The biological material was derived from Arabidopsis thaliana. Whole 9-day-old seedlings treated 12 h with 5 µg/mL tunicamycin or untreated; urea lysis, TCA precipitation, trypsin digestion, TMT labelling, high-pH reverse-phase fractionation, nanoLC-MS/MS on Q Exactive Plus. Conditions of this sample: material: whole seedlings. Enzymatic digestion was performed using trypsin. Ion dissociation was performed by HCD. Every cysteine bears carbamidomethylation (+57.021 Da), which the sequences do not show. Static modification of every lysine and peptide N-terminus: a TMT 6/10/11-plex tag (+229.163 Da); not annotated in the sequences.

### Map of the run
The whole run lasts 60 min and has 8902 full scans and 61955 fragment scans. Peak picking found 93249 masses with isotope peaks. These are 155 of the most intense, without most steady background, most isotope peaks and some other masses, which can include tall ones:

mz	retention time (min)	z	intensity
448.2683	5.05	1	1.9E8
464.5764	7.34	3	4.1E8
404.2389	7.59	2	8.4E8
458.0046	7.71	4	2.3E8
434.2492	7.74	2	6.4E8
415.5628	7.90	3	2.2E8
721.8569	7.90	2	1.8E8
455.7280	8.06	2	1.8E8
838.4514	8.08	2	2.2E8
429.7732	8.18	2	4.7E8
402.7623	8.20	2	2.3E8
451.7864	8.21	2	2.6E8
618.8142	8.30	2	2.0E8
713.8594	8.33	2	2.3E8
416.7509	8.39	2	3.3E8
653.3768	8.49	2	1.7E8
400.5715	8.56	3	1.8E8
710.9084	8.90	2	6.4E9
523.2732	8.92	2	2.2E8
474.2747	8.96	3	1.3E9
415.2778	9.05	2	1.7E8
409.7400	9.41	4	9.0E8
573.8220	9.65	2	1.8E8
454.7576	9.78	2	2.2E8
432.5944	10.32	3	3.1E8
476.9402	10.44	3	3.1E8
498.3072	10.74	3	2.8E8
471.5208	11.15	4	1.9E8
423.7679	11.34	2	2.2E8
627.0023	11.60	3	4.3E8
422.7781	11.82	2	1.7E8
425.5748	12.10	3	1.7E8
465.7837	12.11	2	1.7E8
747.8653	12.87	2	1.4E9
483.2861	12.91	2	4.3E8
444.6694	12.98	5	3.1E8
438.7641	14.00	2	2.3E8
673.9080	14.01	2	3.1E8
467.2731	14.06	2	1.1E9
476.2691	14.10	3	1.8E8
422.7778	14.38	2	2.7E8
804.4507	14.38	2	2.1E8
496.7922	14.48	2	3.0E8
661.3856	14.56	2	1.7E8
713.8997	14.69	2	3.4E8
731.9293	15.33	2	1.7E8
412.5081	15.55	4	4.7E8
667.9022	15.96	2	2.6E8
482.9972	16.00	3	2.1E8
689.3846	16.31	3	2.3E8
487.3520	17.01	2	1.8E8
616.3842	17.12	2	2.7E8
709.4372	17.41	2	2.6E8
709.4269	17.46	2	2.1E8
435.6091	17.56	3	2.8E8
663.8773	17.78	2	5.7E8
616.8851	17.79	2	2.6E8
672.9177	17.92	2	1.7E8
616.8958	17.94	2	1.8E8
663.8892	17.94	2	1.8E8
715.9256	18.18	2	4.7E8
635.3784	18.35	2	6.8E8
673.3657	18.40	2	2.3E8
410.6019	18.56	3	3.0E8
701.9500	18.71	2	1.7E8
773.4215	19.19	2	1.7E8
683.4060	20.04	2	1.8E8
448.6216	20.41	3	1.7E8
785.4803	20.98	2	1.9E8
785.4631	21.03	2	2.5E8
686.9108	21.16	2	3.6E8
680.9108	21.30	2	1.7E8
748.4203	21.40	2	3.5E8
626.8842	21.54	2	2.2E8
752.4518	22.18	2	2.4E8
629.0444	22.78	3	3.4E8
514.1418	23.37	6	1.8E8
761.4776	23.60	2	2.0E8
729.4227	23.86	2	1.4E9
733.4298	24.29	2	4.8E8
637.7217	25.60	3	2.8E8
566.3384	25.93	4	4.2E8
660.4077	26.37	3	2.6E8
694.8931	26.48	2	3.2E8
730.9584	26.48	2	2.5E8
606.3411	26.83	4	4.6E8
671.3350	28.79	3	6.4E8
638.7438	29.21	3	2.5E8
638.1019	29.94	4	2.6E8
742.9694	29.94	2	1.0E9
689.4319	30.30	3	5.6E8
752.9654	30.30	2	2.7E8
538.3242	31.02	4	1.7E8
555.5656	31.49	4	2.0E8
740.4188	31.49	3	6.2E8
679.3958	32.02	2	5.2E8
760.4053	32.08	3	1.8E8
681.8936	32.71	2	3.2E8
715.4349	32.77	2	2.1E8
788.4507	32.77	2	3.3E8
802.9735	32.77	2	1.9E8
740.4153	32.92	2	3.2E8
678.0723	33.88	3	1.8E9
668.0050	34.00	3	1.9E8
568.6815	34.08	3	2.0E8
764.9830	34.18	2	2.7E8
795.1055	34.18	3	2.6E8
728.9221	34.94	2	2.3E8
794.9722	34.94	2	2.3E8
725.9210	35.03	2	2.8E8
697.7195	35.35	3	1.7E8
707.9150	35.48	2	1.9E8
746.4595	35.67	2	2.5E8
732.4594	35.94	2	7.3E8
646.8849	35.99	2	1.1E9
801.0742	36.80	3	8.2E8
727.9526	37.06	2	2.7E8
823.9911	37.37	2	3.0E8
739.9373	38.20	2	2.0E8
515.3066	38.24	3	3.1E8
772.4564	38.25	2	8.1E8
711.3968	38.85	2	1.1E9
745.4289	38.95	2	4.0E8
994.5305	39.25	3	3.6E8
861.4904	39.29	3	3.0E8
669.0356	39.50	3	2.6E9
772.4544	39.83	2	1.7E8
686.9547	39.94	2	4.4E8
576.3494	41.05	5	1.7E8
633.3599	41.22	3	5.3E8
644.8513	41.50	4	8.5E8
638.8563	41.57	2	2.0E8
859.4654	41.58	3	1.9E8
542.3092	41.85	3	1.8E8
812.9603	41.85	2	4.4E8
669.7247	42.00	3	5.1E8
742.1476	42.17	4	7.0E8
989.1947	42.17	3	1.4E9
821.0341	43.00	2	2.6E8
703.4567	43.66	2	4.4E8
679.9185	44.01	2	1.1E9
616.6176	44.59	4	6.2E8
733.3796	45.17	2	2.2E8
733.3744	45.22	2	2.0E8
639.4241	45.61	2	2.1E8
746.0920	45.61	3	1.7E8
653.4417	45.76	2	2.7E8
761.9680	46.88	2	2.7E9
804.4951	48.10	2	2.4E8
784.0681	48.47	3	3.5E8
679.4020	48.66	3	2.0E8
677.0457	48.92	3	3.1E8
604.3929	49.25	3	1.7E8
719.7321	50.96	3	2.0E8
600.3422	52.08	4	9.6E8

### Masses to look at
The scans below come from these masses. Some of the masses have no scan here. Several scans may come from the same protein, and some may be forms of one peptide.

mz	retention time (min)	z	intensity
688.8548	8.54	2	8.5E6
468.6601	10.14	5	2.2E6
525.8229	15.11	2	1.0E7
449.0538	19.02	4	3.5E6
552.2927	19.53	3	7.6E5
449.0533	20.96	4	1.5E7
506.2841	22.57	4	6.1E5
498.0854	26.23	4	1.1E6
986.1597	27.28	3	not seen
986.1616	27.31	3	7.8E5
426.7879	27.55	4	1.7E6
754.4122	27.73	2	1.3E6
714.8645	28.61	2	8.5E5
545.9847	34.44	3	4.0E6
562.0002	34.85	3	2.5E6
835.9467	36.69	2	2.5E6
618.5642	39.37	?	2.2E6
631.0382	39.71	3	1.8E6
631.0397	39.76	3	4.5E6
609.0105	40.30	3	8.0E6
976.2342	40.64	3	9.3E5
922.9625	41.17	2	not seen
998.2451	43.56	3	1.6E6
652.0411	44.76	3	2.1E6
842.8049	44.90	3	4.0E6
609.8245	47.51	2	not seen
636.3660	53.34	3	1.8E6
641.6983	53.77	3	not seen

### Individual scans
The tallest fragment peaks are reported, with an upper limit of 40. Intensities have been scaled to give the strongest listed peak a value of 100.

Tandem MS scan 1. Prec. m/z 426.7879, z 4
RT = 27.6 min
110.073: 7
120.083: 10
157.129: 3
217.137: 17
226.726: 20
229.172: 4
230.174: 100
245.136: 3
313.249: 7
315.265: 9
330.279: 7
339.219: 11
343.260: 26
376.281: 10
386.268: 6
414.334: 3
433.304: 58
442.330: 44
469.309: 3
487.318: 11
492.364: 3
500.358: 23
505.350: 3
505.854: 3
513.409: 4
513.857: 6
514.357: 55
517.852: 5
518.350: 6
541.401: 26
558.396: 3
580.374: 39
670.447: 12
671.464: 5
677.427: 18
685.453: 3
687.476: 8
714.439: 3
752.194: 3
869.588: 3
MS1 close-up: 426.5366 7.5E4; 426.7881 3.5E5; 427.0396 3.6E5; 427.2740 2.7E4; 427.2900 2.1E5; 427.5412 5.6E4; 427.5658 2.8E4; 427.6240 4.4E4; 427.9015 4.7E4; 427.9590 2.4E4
ID: IVVEKPFGK
Probability correct: 99%
Source protein: Glucose-6-phosphate 1-dehydrogenase 5, cytoplasmic (G6PD5, Q9LK23) (or a close relative)
Annotation: {"intact tag": 230.17, "y2": 433.30, "b5^2": 514.36, "b2": 442.33, "y3": 580.37, "b3": 541.40, "b1": 343.26, "y4": 677.43, "int. PF-CO": 217.14, "b4": 670.45, "y4^2": 339.22, "int. EK": 487.32, "y1": 376.28, "imm F": 120.08, "a1": 315.27, "y5^2 isotope": 518.35, "y5^2": 517.85, "a3": 513.41, "a2": 414.33, "int. VVEK": 685.45, "b5-H2O^2 isotope": 505.85, "int. EK-H2O": 469.31, "b5-H2O^2": 505.35, "int. PF": 245.14}

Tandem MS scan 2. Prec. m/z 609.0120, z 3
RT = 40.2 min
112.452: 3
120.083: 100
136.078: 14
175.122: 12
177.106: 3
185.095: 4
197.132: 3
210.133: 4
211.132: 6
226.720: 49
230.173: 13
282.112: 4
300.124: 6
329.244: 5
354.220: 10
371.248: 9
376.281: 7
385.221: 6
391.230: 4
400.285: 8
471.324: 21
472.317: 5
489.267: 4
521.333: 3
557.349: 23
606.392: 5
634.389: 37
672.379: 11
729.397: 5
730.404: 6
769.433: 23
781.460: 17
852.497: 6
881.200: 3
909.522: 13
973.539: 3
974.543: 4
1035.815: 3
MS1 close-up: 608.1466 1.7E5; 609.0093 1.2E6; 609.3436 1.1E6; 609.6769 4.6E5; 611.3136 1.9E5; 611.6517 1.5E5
ID: VAAYFAGFPDSVPVR
Probability correct: 99%
Source protein: 3-ketoacyl-CoA thiolase 5, peroxisomal (KAT5, Q570C8)
Annotation: {"imm F": 120.08, "b4": 634.39, "y5": 557.35, "y7": 769.43, "b3": 471.32, "b5": 781.46, "imm Y": 136.08, "intact tag": 230.17, "b7": 909.52, "y1": 175.12, "y6": 672.38, "y3-NH3": 354.22, "y3": 371.25, "b2": 400.29, "b6": 852.50, "y7^2": 385.22, "int. PDS": 300.12, "a4": 606.39, "b1": 329.24, "y9 isotope": 974.54, "int. PDS-H2O": 282.11, "y9": 973.54, "int. VP": 197.13}

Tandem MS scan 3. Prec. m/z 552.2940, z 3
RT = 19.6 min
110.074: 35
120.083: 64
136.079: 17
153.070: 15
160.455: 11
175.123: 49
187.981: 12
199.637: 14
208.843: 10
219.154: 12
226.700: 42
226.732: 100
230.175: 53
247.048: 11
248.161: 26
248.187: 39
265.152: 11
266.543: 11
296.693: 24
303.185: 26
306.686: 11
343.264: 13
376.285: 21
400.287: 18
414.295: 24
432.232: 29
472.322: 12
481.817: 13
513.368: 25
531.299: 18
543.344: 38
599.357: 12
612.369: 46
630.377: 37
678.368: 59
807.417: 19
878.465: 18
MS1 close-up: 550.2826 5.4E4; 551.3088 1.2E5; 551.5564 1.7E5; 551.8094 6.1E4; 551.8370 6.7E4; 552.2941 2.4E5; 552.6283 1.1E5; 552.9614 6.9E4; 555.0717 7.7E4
ID: LAESM[Oxidation]AEFVEQR
Probability correct: 99%
Source protein: Probable dolichyl-diphosphooligosaccharide--protein glycosyltransferase subunit 3B (OST3B, Q9SYB5)
Annotation: {"imm F": 120.08, "y5": 678.37, "intact tag": 230.18, "y1": 175.12, "b4-H2O": 612.37, "b3": 543.34, "b4": 630.38, "y3": 432.23, "y2": 303.19, "b2": 414.30, "y6": 807.42, "y4": 531.30, "y7": 878.47, "b1": 343.26}

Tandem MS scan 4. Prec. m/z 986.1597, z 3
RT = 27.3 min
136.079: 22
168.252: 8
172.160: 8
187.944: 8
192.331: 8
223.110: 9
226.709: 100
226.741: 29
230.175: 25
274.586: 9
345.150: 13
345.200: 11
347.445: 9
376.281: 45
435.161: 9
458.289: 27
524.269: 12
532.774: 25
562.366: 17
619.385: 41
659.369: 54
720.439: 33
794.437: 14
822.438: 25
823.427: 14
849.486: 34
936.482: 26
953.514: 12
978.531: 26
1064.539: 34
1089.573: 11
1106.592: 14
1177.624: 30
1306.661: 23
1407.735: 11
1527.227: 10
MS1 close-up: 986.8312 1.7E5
ID: DISNYNQLETQDEAQEETGWK
Probability correct: 99%
Source protein: Transmembrane 9 superfamily member 7 (TMN7, Q9LIC2) (or a close relative)
Annotation: {"b4": 659.37, "y1": 376.28, "y3": 619.39, "b7": 1064.54, "y5": 849.49, "y4": 720.44, "b8": 1177.62, "b2": 458.29, "b6": 936.48, "y6": 978.53, "intact tag": 230.18, "b5": 822.44, "b9": 1306.66, "imm Y": 136.08, "y2": 562.37, "y7": 1106.59, "a5": 794.44, "int. TQD": 345.15, "b1": 345.20, "b10": 1407.74, "y7-NH3": 1089.57}

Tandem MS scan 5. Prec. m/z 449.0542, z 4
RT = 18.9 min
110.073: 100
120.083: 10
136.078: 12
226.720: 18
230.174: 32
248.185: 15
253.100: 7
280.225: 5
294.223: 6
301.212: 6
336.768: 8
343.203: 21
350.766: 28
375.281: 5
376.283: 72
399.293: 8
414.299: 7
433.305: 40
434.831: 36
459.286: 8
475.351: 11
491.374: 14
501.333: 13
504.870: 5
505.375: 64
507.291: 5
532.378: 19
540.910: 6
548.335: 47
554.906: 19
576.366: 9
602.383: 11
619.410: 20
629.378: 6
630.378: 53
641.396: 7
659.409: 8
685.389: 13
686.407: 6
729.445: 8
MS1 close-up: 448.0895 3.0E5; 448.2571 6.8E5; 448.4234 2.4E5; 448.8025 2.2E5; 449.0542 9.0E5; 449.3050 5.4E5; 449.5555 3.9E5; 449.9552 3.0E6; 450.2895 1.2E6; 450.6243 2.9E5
ID: KIPVLVHDGK
Probability correct: 99%
Source protein: Glutathione S-transferase U10 (GSTU10, Q9CA57)
Annotation: {"imm H": 110.07, "y1": 376.28, "b5^2": 505.38, "y3": 548.34, "y2": 433.31, "intact tag": 230.17, "b2^2": 350.77, "y4^2": 343.20, "b6^2": 554.91, "y4": 685.39, "b3^2": 399.29, "int. HD": 253.10, "b1^2": 294.22}

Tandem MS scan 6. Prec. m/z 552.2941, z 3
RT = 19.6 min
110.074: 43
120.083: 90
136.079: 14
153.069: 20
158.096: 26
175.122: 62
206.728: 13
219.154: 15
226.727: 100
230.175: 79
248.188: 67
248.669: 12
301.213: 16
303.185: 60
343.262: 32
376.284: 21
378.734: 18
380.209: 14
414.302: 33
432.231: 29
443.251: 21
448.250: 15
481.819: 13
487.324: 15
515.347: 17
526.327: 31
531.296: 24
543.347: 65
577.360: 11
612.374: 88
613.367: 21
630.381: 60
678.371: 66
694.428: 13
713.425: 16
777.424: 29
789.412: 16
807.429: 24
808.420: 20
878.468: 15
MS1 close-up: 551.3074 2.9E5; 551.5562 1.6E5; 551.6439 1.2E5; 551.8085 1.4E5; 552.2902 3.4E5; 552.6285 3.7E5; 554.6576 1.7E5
The same precursor as scan 3 and at about the same time. The peaks in common include that scan's b4, y1, y2, y3, y4, y5, y6 and y7.
ID: LAESM[Oxidation]AEFVEQR
Probability correct: 99%
Source protein: Probable dolichyl-diphosphooligosaccharide--protein glycosyltransferase subunit 3B (OST3B, Q9SYB5)
Annotation: {"imm F": 120.08, "b4-H2O": 612.37, "intact tag": 230.18, "y5": 678.37, "b3": 543.35, "y1": 175.12, "y2": 303.19, "b4": 630.38, "b2": 414.30, "b1": 343.26, "y3": 432.23, "b5": 777.42, "y1-NH3": 158.10, "y4": 531.30, "y6": 807.43, "b4-H2O isotope": 613.37, "y6 isotope": 808.42, "a3": 515.35, "y6-H2O": 789.41, "b5-CH4SO": 713.43, "y7": 878.47}

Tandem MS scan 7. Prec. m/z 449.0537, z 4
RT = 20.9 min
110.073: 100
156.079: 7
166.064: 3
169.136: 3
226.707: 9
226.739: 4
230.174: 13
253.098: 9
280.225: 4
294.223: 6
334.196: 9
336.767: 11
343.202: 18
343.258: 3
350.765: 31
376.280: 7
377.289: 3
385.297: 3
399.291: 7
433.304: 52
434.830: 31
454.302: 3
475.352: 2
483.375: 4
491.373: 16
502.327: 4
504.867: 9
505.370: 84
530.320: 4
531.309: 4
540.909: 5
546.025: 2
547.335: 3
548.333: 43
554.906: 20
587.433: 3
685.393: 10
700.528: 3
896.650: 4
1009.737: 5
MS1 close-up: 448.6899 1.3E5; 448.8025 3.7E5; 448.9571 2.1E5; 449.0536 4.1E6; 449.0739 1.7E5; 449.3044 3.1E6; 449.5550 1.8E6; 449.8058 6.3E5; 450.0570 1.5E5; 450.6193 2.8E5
The same precursor as scan 5, but 2 min later. Recurring here: that scan's b3^2, b5^2, b6^2, y1, y2, y3, y4 and y4^2.
ID: KIPVLVHDGK
Probability correct: 99%
Source protein: Glutathione S-transferase U10 (GSTU10, Q9CA57)
Annotation: {"imm H": 110.07, "b5^2": 505.37, "y2": 433.30, "y3": 548.33, "b2^2": 350.77, "b6^2": 554.91, "y4^2": 343.20, "intact tag": 230.17, "y4": 685.39, "y4-H2O^2": 334.20, "int. HD": 253.10, "y1": 376.28, "b3^2": 399.29, "b1^2": 294.22, "b5": 1009.74, "y3-NH3": 531.31, "y3-H2O": 530.32, "b4": 896.65, "y1 isotope": 377.29, "b2": 700.53, "b1": 587.43, "y8^2": 547.34, "b8^3": 454.30}

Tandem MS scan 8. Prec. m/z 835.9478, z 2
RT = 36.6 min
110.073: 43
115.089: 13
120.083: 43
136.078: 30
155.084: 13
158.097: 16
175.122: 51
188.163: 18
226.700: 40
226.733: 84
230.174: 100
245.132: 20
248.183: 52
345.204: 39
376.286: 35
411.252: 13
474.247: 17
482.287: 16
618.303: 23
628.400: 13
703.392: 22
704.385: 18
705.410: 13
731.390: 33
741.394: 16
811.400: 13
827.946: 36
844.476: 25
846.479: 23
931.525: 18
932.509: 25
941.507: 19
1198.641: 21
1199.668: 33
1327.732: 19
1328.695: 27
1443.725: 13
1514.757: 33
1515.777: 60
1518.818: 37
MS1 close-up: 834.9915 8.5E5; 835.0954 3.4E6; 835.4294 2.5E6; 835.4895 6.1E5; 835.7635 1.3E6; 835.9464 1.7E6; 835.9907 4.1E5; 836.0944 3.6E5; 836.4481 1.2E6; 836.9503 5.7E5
ID: DESGILSPFSFSR
Probability correct: 99%
Source protein: Cinnamyl alcohol dehydrogenase 7 (CAD7, Q02971)
Annotation: {"intact tag": 230.17, "y1": 175.12, "imm F": 120.08, "b1": 345.20, "b5": 731.39, "b6": 844.48, "b4": 618.30, "a5": 703.39, "y2-NH3": 245.13, "a5 isotope": 704.39, "b2": 474.25, "y1-NH3": 158.10}

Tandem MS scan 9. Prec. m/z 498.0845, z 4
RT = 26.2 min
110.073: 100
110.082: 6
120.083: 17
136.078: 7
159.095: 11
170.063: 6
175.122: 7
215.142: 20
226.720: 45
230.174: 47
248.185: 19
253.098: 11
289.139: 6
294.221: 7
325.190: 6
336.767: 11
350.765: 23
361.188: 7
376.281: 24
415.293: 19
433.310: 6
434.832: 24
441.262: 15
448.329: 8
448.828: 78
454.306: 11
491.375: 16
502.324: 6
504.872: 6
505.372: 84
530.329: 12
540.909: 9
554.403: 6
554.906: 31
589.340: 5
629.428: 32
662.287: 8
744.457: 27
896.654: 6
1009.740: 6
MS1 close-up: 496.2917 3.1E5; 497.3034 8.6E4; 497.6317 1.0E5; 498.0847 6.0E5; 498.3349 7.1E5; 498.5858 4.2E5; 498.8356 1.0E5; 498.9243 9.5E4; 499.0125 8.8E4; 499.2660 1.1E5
Compared with scan 5, the neutral mass is about 196.12 Da heavier. Shared peaks include that scan's b1^2, b2^2, b5^2 and b6^2. Shifted by that mass, divided by the ion's charge: scan 5's y2 to 629.43 (y4 here), y3 to 744.46 (y5 here), y4^2 to 441.26 (y6^2 here).
ID: KIPVLVHDGKPV
Probability correct: 99%
Source protein: Glutathione S-transferase U10 (GSTU10, Q9CA57)
Annotation: {"imm H": 110.07, "b5^2": 505.37, "b4^2": 448.83, "intact tag": 230.17, "y4": 629.43, "b6^2": 554.91, "y5": 744.46, "b2^2": 350.77, "y2": 215.14, "int. GK": 415.29, "y6^2": 441.26, "int. DGK": 530.33, "int. HD": 253.10, "b8^3": 454.31, "b1^2": 294.22, "b5": 1009.74, "y3-H2O": 554.40, "b4": 896.65}

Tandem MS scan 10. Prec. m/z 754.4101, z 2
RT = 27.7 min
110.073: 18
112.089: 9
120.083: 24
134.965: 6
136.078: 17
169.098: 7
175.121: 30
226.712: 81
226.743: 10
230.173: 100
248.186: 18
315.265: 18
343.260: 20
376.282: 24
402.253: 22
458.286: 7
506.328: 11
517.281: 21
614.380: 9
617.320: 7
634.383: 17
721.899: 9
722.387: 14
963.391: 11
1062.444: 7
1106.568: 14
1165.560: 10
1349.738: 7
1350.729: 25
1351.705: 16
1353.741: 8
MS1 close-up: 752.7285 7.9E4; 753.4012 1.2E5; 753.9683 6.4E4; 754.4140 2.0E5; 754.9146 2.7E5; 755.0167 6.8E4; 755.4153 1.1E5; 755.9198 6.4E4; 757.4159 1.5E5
ID: IYQLEDDLNR
Probability correct: 99%
Source protein: MACPF domain-containing protein At4g24290 (At4g24290, Q9STW5)
Annotation: {"intact tag": 230.17, "y1": 175.12, "y3": 402.25, "y4": 517.28, "b1": 343.26, "a1": 315.27, "b3": 634.38, "imm Y": 136.08, "b7": 1106.57, "b2": 506.33, "y9": 1165.56, "imm R-NH3": 112.09}

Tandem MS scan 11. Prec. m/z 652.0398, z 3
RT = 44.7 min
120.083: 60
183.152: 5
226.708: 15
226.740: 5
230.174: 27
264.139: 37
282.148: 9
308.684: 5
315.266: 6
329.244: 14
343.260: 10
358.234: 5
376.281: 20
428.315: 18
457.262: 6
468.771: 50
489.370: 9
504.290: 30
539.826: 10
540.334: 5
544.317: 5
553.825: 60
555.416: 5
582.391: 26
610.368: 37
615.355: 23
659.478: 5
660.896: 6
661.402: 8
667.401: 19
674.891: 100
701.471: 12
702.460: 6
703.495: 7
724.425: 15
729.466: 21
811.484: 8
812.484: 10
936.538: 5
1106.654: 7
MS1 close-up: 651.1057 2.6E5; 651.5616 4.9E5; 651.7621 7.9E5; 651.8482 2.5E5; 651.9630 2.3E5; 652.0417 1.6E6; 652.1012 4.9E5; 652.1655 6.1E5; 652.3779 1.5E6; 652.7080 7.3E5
ID: QWAPVFSELPLGPQR
Probability correct: 85%
Other candidates: anything else (15%)
Source protein: MACPF domain-containing protein At4g24290 (At4g24290, Q9STW5)
Annotation: {"imm F": 120.08, "intact tag": 230.17, "b3": 615.36, "y6": 667.40, "b5": 811.48, "y4": 457.26, "b1": 358.23, "b2": 544.32}

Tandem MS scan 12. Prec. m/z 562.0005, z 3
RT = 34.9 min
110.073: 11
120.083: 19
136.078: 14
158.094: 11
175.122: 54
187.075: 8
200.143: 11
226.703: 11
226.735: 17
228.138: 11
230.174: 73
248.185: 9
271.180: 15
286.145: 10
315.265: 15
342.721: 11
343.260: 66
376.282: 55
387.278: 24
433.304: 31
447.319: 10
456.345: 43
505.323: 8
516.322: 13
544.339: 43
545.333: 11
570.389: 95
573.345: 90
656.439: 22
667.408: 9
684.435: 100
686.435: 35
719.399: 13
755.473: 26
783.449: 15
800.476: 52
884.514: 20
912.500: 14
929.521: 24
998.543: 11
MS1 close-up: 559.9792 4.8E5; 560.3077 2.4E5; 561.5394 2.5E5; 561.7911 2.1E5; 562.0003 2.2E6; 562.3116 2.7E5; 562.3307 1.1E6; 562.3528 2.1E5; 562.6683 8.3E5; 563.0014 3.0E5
ID: ILNNAENLGEVLR
Probability correct: 99%
Source protein: Transmembrane 9 superfamily member 7 (TMN7, Q9LIC2)
Annotation: {"b4": 684.44, "b3": 570.39, "y5": 573.35, "intact tag": 230.17, "b1": 343.26, "y1": 175.12, "y7": 800.48, "b2": 456.35, "y6": 686.44, "b5": 755.47, "y8": 929.52, "y3": 387.28, "a4": 656.44, "b6": 884.51, "y2-NH3": 271.18, "y7-NH3": 783.45, "a1": 315.27, "y8-NH3": 912.50, "y4": 516.32, "y1-NH3": 158.09, "int. LN": 228.14, "int. LN-CO": 200.14, "int. GEV": 286.15, "b4-NH3": 667.41, "int. GE": 187.08}

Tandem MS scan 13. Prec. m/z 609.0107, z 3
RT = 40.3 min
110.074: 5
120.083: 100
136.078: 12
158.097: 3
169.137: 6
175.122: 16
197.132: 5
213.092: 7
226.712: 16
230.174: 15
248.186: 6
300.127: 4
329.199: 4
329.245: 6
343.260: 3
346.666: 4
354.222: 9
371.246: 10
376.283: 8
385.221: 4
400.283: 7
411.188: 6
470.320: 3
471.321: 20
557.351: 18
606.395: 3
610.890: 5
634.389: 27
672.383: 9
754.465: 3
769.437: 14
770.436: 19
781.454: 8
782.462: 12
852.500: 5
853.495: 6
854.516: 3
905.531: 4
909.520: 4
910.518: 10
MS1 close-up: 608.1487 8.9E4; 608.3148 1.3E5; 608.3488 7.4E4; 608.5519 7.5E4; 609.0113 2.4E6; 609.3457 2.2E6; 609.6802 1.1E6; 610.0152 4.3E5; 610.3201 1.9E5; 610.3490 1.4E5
Same precursor as scan 2 and at about the same time. Shared peaks include that scan's b6, b7, y1, y3, y5, y6, y7 and y7^2.
ID: VAAYFAGFPDSVPVR
Probability correct: 99%
Source protein: 3-ketoacyl-CoA thiolase 5, peroxisomal (KAT5, Q570C8)
Annotation: {"imm F": 120.08, "b4": 634.39, "b3": 471.32, "y5": 557.35, "y1": 175.12, "intact tag": 230.17, "y7": 769.44, "imm Y": 136.08, "y3": 371.25, "y3-NH3": 354.22, "y6": 672.38, "b5": 781.45, "b2": 400.28, "int. PD": 213.09, "int. VP-CO": 169.14, "b1": 329.25, "b6": 852.50, "int. VP": 197.13, "int. PDS": 300.13, "y7^2": 385.22, "b7": 909.52, "y1-NH3": 158.10, "a4": 606.40, "y4": 470.32}

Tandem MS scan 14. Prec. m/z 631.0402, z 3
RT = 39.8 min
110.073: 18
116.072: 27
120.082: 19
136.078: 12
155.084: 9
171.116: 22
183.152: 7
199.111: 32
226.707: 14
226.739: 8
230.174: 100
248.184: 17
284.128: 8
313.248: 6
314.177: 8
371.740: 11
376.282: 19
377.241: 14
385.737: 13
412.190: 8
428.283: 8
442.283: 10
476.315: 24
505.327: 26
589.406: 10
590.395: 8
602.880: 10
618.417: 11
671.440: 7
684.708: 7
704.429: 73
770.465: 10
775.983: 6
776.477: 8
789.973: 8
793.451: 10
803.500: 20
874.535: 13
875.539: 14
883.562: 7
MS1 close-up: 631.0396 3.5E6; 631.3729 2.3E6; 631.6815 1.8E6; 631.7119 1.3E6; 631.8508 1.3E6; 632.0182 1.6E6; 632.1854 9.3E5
ID: FVIDVANTMKPTP
Probability correct: 99%
Source protein: Cinnamyl alcohol dehydrogenase 7 (CAD7, Q02971)
Annotation: {"intact tag": 230.17, "b4": 704.43, "y2-H2O": 199.11, "y1": 116.07, "b2": 476.32, "b5": 803.50, "imm F": 120.08, "b1": 377.24, "b6 isotope": 875.54, "b6": 874.54, "b3": 589.41, "y3": 314.18, "y4": 671.44}

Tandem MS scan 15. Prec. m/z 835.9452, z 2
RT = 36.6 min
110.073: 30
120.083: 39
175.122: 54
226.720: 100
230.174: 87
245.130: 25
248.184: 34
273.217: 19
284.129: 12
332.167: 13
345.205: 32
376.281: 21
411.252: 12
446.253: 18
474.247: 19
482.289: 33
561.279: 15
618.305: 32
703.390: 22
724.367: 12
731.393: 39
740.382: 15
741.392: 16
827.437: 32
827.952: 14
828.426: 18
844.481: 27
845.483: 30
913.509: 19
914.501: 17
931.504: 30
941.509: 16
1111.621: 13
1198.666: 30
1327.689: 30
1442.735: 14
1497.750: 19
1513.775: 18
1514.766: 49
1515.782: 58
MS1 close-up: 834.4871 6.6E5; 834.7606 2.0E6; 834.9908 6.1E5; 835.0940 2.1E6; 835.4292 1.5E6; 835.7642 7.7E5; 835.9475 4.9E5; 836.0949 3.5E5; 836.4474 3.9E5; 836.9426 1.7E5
The same precursor as scan 8 and at about the same time. Shared peaks include scan 8's b1, b2, b4, b5, b6 and y1.
ID: DESGILSPFSFSR
Probability correct: 99%
Source protein: Cinnamyl alcohol dehydrogenase 7 (CAD7, Q02971)
Annotation: {"intact tag": 230.17, "y1": 175.12, "imm F": 120.08, "b5": 731.39, "b1": 345.21, "y7": 827.44, "b4": 618.31, "b7": 931.50, "b6": 844.48, "y2-NH3": 245.13, "a5": 703.39, "b7-H2O": 913.51, "b2": 474.25, "a2": 446.25, "b7-H2O isotope": 914.50, "b3": 561.28, "y6": 740.38, "int. SPF": 332.17}

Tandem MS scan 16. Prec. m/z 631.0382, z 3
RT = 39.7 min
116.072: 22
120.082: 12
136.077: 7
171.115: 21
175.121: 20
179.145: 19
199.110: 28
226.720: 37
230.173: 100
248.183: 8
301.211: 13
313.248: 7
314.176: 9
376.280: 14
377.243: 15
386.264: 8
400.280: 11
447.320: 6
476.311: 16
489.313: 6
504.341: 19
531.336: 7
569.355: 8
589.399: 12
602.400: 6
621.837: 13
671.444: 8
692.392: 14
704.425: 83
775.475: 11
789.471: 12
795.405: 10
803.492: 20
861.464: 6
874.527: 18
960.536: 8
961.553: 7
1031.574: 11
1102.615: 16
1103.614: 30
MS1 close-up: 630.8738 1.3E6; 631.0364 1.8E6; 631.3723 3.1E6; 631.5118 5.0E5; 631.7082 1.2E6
Same precursor as scan 14 and at about the same time. Recurring here: that scan's b2, b3, b4, b5, b6, y1, y3 and y4.
ID: FVIDVANTMKPTP
Probability correct: 99%
Source protein: Cinnamyl alcohol dehydrogenase 7 (CAD7, Q02971)
Annotation: {"intact tag": 230.17, "b4": 704.43, "y2-H2O": 199.11, "y1": 116.07, "b5": 803.49, "b6": 874.53, "b2": 476.31, "b1": 377.24, "b10^2": 789.47, "imm F": 120.08, "b3": 589.40, "y3": 314.18, "y4": 671.44}

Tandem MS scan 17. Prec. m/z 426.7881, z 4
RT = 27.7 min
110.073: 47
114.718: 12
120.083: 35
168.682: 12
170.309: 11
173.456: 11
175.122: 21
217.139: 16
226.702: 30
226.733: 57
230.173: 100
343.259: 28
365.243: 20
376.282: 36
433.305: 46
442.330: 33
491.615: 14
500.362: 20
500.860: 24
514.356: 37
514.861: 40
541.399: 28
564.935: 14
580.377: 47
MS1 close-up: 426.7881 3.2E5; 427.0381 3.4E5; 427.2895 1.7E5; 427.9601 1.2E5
The same precursor as scan 1 and at about the same time. Recurring here: scan 1's b1, b2, b3, b5^2, y1, y2 and y3.
ID: IVVEKPFGK
Probability correct: 99%
Source protein: Glucose-6-phosphate 1-dehydrogenase 5, cytoplasmic (G6PD5, Q9LK23) (or a close relative)
Annotation: {"intact tag": 230.17, "y3": 580.38, "y2": 433.31, "b5^2 isotope": 514.86, "b5^2": 514.36, "y1": 376.28, "imm F": 120.08, "b2": 442.33, "b1": 343.26, "b3": 541.40}

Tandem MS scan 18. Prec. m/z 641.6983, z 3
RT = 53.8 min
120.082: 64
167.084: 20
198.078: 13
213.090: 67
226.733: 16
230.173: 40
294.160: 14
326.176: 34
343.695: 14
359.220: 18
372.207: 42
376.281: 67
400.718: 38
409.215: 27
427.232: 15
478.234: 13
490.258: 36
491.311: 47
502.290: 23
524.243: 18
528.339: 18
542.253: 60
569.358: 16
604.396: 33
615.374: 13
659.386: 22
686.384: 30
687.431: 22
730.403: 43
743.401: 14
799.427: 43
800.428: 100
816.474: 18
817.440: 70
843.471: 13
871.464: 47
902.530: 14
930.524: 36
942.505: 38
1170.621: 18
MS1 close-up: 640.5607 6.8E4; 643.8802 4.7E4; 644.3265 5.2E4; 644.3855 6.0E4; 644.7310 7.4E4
ID: GTNLDSILEM[Oxidation]LDK
Probability correct: 99%
Source protein: Tryptophan synthase alpha chain, chloroplastic (TSA1, Q42529)
Annotation: {"b6": 817.44, "y1": 376.28, "y2": 491.31, "b5": 730.40, "b6-H2O": 799.43, "intact tag": 230.17, "b7": 930.52, "y3": 604.40, "b3": 502.29, "y4-CH4SO": 687.43, "y5-CH4SO": 816.47, "a7": 902.53, "b4": 615.37}

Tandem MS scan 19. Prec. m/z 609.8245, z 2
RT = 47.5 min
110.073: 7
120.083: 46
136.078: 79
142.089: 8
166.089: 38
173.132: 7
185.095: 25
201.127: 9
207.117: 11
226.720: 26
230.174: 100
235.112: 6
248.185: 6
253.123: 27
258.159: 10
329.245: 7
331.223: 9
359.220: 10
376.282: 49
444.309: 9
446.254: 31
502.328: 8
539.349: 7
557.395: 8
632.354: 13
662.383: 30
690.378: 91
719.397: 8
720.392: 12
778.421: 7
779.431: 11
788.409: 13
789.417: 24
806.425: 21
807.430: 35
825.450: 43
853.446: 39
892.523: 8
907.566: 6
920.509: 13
ID: ESPFYLSF
Probability correct: 99%
Source protein: Isoamylase 2, chloroplastic (ISA2, Q8L735)
Annotation: {"intact tag": 230.17, "b4": 690.38, "imm Y": 136.08, "imm F": 120.08, "a5": 825.45, "b5": 853.45, "y1": 166.09, "b2": 446.25, "a4": 662.38, "y2": 253.12, "int. SP": 185.10, "b1": 359.22, "a1": 331.22, "int. LS": 201.13, "int. LS-CO": 173.13, "y2-H2O": 235.11}

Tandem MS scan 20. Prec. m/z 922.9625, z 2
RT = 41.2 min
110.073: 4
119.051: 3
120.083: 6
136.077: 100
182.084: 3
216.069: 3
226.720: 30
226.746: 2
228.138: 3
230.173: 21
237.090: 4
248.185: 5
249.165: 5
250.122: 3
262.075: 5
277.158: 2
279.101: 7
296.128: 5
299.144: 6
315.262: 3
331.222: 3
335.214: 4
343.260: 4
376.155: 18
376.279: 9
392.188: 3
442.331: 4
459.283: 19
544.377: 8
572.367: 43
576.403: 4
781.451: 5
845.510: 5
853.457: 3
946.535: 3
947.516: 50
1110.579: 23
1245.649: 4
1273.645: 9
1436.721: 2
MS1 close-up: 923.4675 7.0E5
ID: TQLPYDYYYLNY
Probability correct: 99%
Source protein: Transmembrane 9 superfamily member 7 (TMN7, Q9LIC2)
Annotation: {"imm Y": 136.08, "b6": 947.52, "b3": 572.37, "b7": 1110.58, "intact tag": 230.17, "b2": 459.28, "int. PYD": 376.16, "b8": 1273.65, "a3": 544.38, "y2-NH3": 279.10, "y2": 296.13, "int. YL-CO": 249.17, "a8": 1245.65, "int. LN": 228.14, "b1": 331.22, "y1": 182.08, "y3-NH3": 392.19, "int. YL": 277.16, "b9": 1436.72}

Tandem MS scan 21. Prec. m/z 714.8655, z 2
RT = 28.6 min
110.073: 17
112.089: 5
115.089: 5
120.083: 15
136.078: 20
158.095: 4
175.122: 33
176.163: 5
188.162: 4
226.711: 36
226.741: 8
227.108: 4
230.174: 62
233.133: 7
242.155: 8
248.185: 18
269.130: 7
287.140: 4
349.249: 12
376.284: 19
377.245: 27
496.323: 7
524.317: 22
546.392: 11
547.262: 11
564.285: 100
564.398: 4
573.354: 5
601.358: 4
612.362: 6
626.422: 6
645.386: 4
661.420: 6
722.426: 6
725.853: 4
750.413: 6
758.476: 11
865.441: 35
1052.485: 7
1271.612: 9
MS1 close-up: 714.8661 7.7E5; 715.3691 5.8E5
ID: FFPEDPYER
Probability correct: 85%
Other candidates: anything else (15%)
Source protein: Glutathione S-transferase U10 (GSTU10, Q9CA57)
Annotation: {"y4": 564.29, "intact tag": 230.17, "b5": 865.44, "y1": 175.12, "b1": 377.25, "b2": 524.32, "imm Y": 136.08, "imm F": 120.08, "a1": 349.25, "y4-NH3": 547.26, "y8": 1052.49, "a2": 496.32, "a4": 722.43, "b4": 750.41, "imm R-NH3": 112.09, "int. PE": 227.11, "y1-NH3": 158.10, "y2-NH3": 287.14}

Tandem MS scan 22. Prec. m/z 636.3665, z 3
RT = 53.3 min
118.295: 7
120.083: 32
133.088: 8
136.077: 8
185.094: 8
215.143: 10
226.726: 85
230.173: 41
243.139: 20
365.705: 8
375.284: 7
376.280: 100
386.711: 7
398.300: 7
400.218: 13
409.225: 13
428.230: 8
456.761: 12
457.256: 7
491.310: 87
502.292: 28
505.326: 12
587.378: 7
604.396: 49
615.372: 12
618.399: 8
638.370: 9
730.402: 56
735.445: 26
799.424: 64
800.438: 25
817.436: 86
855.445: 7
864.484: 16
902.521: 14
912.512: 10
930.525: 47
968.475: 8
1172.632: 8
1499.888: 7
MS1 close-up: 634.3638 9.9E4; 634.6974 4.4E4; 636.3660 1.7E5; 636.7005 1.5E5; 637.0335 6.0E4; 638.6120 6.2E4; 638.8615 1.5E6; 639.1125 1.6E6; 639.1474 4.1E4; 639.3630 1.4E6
Relative to scan 18, this peptide measures about 16.00 Da lighter. Recurring here: that scan's b3, b4, b5, b6, b7, y1, y2 and y3.
ID: GTNLDSILEMLDK
Probability correct: 99%
Source protein: Tryptophan synthase alpha chain, chloroplastic (TSA1, Q42529)
Annotation: {"y1": 376.28, "y2": 491.31, "b6": 817.44, "b6-H2O": 799.42, "b5": 730.40, "y3": 604.40, "b7": 930.53, "intact tag": 230.17, "b3": 502.29, "y4": 735.45, "b6-H2O isotope": 800.44, "int. LE": 243.14, "y5": 864.48, "a7": 902.52, "b4": 615.37, "b7-H2O": 912.51, "int. LE-CO": 215.14, "b9": 1172.63, "y3-NH3": 587.38}

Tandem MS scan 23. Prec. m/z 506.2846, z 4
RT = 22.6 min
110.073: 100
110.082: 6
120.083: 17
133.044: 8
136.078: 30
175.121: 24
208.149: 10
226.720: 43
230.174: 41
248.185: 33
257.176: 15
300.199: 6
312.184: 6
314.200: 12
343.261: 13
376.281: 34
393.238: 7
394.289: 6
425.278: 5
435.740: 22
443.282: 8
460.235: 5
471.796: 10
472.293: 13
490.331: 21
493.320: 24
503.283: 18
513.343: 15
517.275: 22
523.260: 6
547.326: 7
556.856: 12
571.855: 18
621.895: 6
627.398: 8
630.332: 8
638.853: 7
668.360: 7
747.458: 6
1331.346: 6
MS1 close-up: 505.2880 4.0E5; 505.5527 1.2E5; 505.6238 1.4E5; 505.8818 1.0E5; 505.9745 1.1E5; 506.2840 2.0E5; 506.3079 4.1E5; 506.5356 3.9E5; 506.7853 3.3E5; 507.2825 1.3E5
ID: LFHENYIEYAHK
Probability correct: 95%
Source protein: Nuclear pore complex protein NUP88 (NUP88, Q9FFK6)
Annotation: {"imm H": 110.07, "intact tag": 230.17, "y1": 376.28, "imm Y": 136.08, "b5^2": 435.74, "b6^2": 517.28, "b2": 490.33, "imm F": 120.08, "y2": 513.34, "y2^2": 257.18, "b1": 343.26, "b3^2": 314.20, "b3": 627.40, "y4": 747.46}

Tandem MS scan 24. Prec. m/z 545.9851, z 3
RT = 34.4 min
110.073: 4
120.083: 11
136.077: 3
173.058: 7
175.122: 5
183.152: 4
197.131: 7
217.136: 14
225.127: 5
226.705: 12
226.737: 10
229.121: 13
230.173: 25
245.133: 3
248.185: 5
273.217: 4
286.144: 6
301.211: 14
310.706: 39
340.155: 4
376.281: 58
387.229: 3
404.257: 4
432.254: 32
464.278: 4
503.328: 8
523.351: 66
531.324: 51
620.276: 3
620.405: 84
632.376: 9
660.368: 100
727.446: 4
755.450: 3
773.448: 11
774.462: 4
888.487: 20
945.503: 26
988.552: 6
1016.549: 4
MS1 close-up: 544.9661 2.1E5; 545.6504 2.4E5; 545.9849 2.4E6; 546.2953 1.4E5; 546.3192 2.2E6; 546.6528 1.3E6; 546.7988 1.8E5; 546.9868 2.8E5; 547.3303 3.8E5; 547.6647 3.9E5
ID: AMVELDGAPFK
Probability correct: 99%
Source protein: hypothetical protein (AT9943_LOCUS14893, A0A7G2F1L4)
Annotation: {"b4": 660.37, "y3": 620.41, "y2": 523.35, "y1": 376.28, "b3": 531.32, "y3^2": 310.71, "b2": 432.25, "b7": 945.50, "intact tag": 230.17, "b6": 888.49, "b1": 301.21, "int. PF-CO": 217.14, "int. VE": 229.12, "b5": 773.45, "imm F": 120.08, "a4": 632.38, "a3": 503.33, "int. DG": 173.06, "a8": 988.55, "int. LDG": 286.14, "b8": 1016.55, "b5 isotope": 774.46, "a2": 404.26, "a1": 273.22, "int. PF": 245.13}

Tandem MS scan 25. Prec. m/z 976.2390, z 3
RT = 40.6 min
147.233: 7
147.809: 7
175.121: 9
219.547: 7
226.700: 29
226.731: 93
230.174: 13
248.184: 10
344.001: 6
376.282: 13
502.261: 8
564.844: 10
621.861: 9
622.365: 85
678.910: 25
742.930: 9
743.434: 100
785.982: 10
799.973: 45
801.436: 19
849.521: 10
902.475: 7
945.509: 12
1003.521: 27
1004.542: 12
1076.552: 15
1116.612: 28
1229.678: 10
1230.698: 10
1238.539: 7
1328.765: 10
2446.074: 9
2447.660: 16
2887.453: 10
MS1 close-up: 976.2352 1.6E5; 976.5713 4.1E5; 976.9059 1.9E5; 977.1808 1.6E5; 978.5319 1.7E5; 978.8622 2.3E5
ID: KEALNNDIELVLLTTPTTPTER
Probability correct: 99%
Source protein: Tryptophan synthase alpha chain, chloroplastic (TSA1, Q42529)
Annotation: {"b9^2": 743.43, "b7^2": 622.37, "b10^2": 799.97, "y10": 1116.61, "y9": 1003.52, "b8^2": 678.91, "y7": 801.44, "intact tag": 230.17, "b11^2": 849.52, "y11": 1229.68, "y11 isotope": 1230.70, "y12": 1328.77, "b6^2": 564.84, "y1": 175.12, "y4": 502.26, "y8": 902.48}

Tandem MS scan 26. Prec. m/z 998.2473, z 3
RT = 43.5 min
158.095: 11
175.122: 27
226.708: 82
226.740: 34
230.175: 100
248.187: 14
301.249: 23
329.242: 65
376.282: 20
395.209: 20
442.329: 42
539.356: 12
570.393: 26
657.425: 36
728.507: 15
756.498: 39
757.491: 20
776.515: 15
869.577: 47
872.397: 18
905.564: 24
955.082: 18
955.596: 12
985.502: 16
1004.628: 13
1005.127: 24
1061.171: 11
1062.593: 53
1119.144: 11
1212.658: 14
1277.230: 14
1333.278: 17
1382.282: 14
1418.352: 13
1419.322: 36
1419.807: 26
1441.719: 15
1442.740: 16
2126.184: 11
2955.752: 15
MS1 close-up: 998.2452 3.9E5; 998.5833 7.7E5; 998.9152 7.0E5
ID: VLQSVIPIKDEEVVLGQYEGYR
Probability correct: 99%
Source protein: Glucose-6-phosphate 1-dehydrogenase 5, cytoplasmic (G6PD5, Q9LK23)
Annotation: {"intact tag": 230.18, "b1": 329.24, "y16^2": 1062.59, "b6": 869.58, "b2": 442.33, "b5": 756.50, "b4": 657.43, "y1": 175.12, "b3": 570.39, "b14^2 isotope": 1005.13, "b12^2": 905.56, "a1": 301.25, "y3": 395.21, "b5 isotope": 757.49, "y7": 872.40, "b13^2": 955.08, "y8": 985.50, "y12 isotope": 1442.74, "a5": 728.51, "b10^2": 776.52, "y12": 1441.72, "b14^2": 1004.63, "b13^2 isotope": 955.60, "y1-NH3": 158.10, "y17^2": 1119.14, "b15^2": 1061.17}

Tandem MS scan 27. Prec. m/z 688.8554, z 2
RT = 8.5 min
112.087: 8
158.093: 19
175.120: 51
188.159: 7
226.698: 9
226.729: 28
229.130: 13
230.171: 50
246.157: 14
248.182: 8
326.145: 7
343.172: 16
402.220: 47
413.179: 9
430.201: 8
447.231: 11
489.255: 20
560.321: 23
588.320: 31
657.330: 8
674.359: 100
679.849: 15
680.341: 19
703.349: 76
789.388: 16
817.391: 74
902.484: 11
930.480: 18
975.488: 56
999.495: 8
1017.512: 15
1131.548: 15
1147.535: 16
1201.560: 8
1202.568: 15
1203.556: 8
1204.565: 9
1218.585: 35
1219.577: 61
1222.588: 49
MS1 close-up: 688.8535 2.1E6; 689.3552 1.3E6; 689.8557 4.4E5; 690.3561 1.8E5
ID: GDSVDNLSNAR
Probability correct: 99%
Source protein: 3-ketoacyl-CoA thiolase 5, peroxisomal (KAT5, Q570C8)
Annotation: {"y6": 674.36, "b5": 703.35, "b6": 817.39, "y9": 975.49, "y1": 175.12, "intact tag": 230.17, "b2": 402.22, "b4": 588.32, "y5": 560.32, "b3": 489.26, "y1-NH3": 158.09, "precursor-NH3^2": 680.34, "b7": 930.48, "y7": 789.39, "y3-NH3": 343.17, "b8": 1017.51, "precursor-H2O^2": 679.85, "b9": 1131.55, "y2": 246.16, "y2-NH3": 229.13, "a7": 902.48, "y4": 447.23, "y6-NH3": 657.33, "imm R-NH3": 112.09, "y4-NH3": 430.20, "b8-H2O": 999.50}

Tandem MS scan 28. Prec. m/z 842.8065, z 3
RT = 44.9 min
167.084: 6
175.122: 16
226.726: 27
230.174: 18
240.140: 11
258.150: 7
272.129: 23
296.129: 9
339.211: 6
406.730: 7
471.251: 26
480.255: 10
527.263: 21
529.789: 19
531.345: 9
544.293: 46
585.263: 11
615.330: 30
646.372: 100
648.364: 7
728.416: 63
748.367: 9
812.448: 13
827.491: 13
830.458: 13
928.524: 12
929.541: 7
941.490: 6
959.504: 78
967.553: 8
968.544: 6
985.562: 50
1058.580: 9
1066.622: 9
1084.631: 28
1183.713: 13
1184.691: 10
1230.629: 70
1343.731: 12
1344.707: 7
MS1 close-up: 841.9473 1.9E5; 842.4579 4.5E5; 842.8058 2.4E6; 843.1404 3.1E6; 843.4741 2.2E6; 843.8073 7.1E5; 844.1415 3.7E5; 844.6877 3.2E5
ID: TSLDPSEVGDIVVGTVIAPGSQR
Probability correct: 99%
Source protein: 3-ketoacyl-CoA thiolase 5, peroxisomal (KAT5, Q570C8)
Annotation: {"b4": 646.37, "b7": 959.50, "b10": 1230.63, "y7": 728.42, "y10": 985.56, "y5": 544.29, "y6": 615.33, "y11": 1084.63, "int. VGD": 272.13, "y5-NH3": 527.26, "intact tag": 230.17, "y1": 175.12, "b6": 830.46, "y8": 827.49, "b6-H2O": 812.45, "y12": 1183.71, "b11": 1343.73, "y9": 928.52, "int. VGT-H2O": 240.14, "int. PSEVGD": 585.26, "b3": 531.35, "b8": 1058.58, "y11-H2O": 1066.62, "y10-H2O": 967.55, "int. VGT": 258.15, "y9 isotope": 929.54, "y10-NH3": 968.54, "b7-H2O": 941.49, "int. IAPG": 339.21}

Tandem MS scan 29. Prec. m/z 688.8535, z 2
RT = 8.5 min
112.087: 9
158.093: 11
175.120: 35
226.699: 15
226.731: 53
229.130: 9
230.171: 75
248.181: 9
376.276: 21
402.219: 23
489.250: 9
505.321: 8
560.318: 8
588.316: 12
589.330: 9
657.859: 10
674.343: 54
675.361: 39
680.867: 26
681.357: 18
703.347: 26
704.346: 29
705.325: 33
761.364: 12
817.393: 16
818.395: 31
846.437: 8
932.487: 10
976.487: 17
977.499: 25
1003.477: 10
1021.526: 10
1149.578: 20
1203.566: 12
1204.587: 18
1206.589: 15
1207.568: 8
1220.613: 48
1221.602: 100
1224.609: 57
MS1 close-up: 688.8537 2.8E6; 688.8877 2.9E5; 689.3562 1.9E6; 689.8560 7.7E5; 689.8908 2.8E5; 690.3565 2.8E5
Same precursor as scan 27 and at about the same time. The peaks in common include scan 27's b2, b3, b4, b5, b6, y1 and y5.
ID: GDSVDNLSNAR
Probability correct: 90%
Source protein: 3-ketoacyl-CoA thiolase 5, peroxisomal (KAT5, Q570C8)
Annotation: {"intact tag": 230.17, "a5": 675.36, "y1": 175.12, "b5": 703.35, "b2": 402.22, "b6": 817.39, "b4": 588.32, "y1-NH3": 158.09, "imm R-NH3": 112.09, "b3": 489.25, "y2-NH3": 229.13, "y5": 560.32}

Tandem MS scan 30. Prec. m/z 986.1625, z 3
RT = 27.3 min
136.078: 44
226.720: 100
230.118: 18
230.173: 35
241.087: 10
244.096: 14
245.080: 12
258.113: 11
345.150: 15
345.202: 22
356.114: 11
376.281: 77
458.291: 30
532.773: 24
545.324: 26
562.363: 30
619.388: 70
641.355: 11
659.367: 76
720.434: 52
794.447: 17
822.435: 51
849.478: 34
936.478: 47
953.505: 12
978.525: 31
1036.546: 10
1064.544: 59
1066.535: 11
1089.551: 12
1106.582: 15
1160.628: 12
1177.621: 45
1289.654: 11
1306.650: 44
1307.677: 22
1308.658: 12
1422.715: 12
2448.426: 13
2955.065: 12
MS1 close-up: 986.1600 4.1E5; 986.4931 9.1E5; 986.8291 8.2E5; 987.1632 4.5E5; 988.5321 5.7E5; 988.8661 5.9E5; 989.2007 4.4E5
The same precursor as scan 4 and at about the same time. Shared peaks include scan 4's b8, y1, y2, y3, y4, y5, y6 and y7.
ID: DISNYNQLETQDEAQEETGWK
Probability correct: 99%
Source protein: Transmembrane 9 superfamily member 7 (TMN7, Q9LIC2) (or a close relative)
Annotation: {"y1": 376.28, "b4": 659.37, "y3": 619.39, "b7": 1064.54, "y4": 720.43, "b5": 822.44, "b6": 936.48, "b8": 1177.62, "imm Y": 136.08, "intact tag": 230.17, "y5": 849.48, "y6": 978.53, "b2": 458.29, "y2": 562.36, "b3": 545.32, "b1": 345.20, "int. TQ": 230.12, "a5": 794.45, "int. TQD": 345.15, "y7": 1106.58, "int. QD": 244.10, "y7-NH3": 1089.55, "int. DE": 245.08, "b4-H2O": 641.36, "b9-NH3": 1289.65, "int. QE": 258.11, "a7": 1036.55}

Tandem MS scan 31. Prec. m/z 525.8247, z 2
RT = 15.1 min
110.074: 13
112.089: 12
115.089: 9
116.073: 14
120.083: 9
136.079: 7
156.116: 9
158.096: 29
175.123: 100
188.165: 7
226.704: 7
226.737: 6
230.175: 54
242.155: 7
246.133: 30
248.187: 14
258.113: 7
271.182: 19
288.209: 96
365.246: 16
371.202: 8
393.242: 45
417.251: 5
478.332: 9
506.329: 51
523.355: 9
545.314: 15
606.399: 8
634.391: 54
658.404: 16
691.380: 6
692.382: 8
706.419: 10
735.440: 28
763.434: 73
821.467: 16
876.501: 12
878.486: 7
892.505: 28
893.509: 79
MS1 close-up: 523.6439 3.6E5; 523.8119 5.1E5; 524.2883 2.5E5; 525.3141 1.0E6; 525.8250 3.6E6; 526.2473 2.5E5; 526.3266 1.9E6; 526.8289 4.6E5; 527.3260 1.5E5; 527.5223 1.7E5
ID: YIEAGLR
Probability correct: 85%
Other candidates: anything else (15%)
Source protein: Growth-regulating factor 9 (GRF9, Q8S9M3)
Annotation: {"y1": 175.12, "y2": 288.21, "b5": 763.43, "intact tag": 230.18, "b2": 506.33, "b1": 393.24, "y1-NH3": 158.10, "a5": 735.44, "y2-NH3": 271.18, "y6": 658.40, "a1": 365.25, "y5": 545.31, "imm R-NH3": 112.09, "b4": 706.42, "a2": 478.33, "int. IEAG": 371.20, "int. AGL": 242.16, "int. EAG": 258.11, "imm Y": 136.08}

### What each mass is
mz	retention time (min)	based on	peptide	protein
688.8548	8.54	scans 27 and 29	GDSVDNLSNAR	KAT5
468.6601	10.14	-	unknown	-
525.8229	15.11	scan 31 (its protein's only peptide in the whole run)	YIEAGLR	GRF9 (rests on one peptide)
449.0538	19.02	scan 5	KIPVLVHDGK	GSTU10
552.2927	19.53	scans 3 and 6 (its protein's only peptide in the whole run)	LAESM[Oxidation]AEFVEQR	OST3B (rests on one peptide)
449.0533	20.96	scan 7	KIPVLVHDGK	GSTU10
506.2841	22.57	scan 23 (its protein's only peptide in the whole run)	LFHENYIEYAHK	NUP88 (rests on one peptide)
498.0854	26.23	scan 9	KIPVLVHDGKPV	GSTU10
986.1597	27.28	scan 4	DISNYNQLETQDEAQEETGWK	TMN7 (or a close relative)
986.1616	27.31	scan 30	DISNYNQLETQDEAQEETGWK	TMN7 (or a close relative)
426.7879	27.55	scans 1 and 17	IVVEKPFGK	G6PD5 (or a close relative)
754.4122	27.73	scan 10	IYQLEDDLNR	At4g24290
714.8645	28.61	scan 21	FFPEDPYER	GSTU10
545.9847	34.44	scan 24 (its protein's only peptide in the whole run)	AMVELDGAPFK	hypothetical protein (A0A7G2F1L4) (rests on one peptide)
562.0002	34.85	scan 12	ILNNAENLGEVLR	TMN7
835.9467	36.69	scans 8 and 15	DESGILSPFSFSR	CAD7
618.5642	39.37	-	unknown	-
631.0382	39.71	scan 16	FVIDVANTMKPTP	CAD7
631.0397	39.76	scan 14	FVIDVANTMKPTP	CAD7
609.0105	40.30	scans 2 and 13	VAAYFAGFPDSVPVR	KAT5
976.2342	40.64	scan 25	KEALNNDIELVLLTTPTTPTER	TSA1
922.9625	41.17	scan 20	TQLPYDYYYLNY	TMN7
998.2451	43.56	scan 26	VLQSVIPIKDEEVVLGQYEGYR	G6PD5
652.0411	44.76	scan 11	QWAPVFSELPLGPQR	At4g24290
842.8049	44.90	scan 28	TSLDPSEVGDIVVGTVIAPGSQR	KAT5
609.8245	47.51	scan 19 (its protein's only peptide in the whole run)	ESPFYLSF	ISA2 (rests on one peptide)
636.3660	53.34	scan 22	GTNLDSILEMLDK	TSA1
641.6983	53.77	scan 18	GTNLDSILEM[Oxidation]LDK	TSA1

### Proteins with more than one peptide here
- Scans 1, 17 and 26: 2 peptides of Glucose-6-phosphate 1-dehydrogenase 5, cytoplasmic (G6PD5, Q9LK23). These scans cover residues 179-187 and 303-324 of its 516 residues. 1 of the peptides could also come from a close relative.
- Scans 2, 13, 27, 28 and 29: 3 peptides of 3-ketoacyl-CoA thiolase 5, peroxisomal (KAT5, Q570C8). These scans cover residues 89-111, 117-131 and 440-450 of its 457 residues.
- Scans 4, 12, 20 and 30: 3 peptides of Transmembrane 9 superfamily member 7 (TMN7, Q9LIC2). These scans cover residues 56-67, 73-85 and 307-327 of its 641 residues. 1 of the peptides could also come from a close relative.
- Scans 5, 7, 9 and 21: 3 peptides of Glutathione S-transferase U10 (GSTU10, Q9CA57). These scans cover residues 56-67 and 87-95 of its 232 residues.
- Scans 8, 14, 15 and 16: 2 peptides of Cinnamyl alcohol dehydrogenase 7 (CAD7, Q02971). These scans cover residues 16-28 and 345-357 of its 357 residues.
- Scans 10 and 11: 2 peptides of MACPF domain-containing protein At4g24290 (At4g24290, Q9STW5). These scans cover residues 339-353 and 412-421 of its 606 residues.
- Scans 18, 22 and 25: 2 peptides of Tryptophan synthase alpha chain, chloroplastic (TSA1, Q42529). These scans cover residues 122-134 and 187-208 of its 312 residues.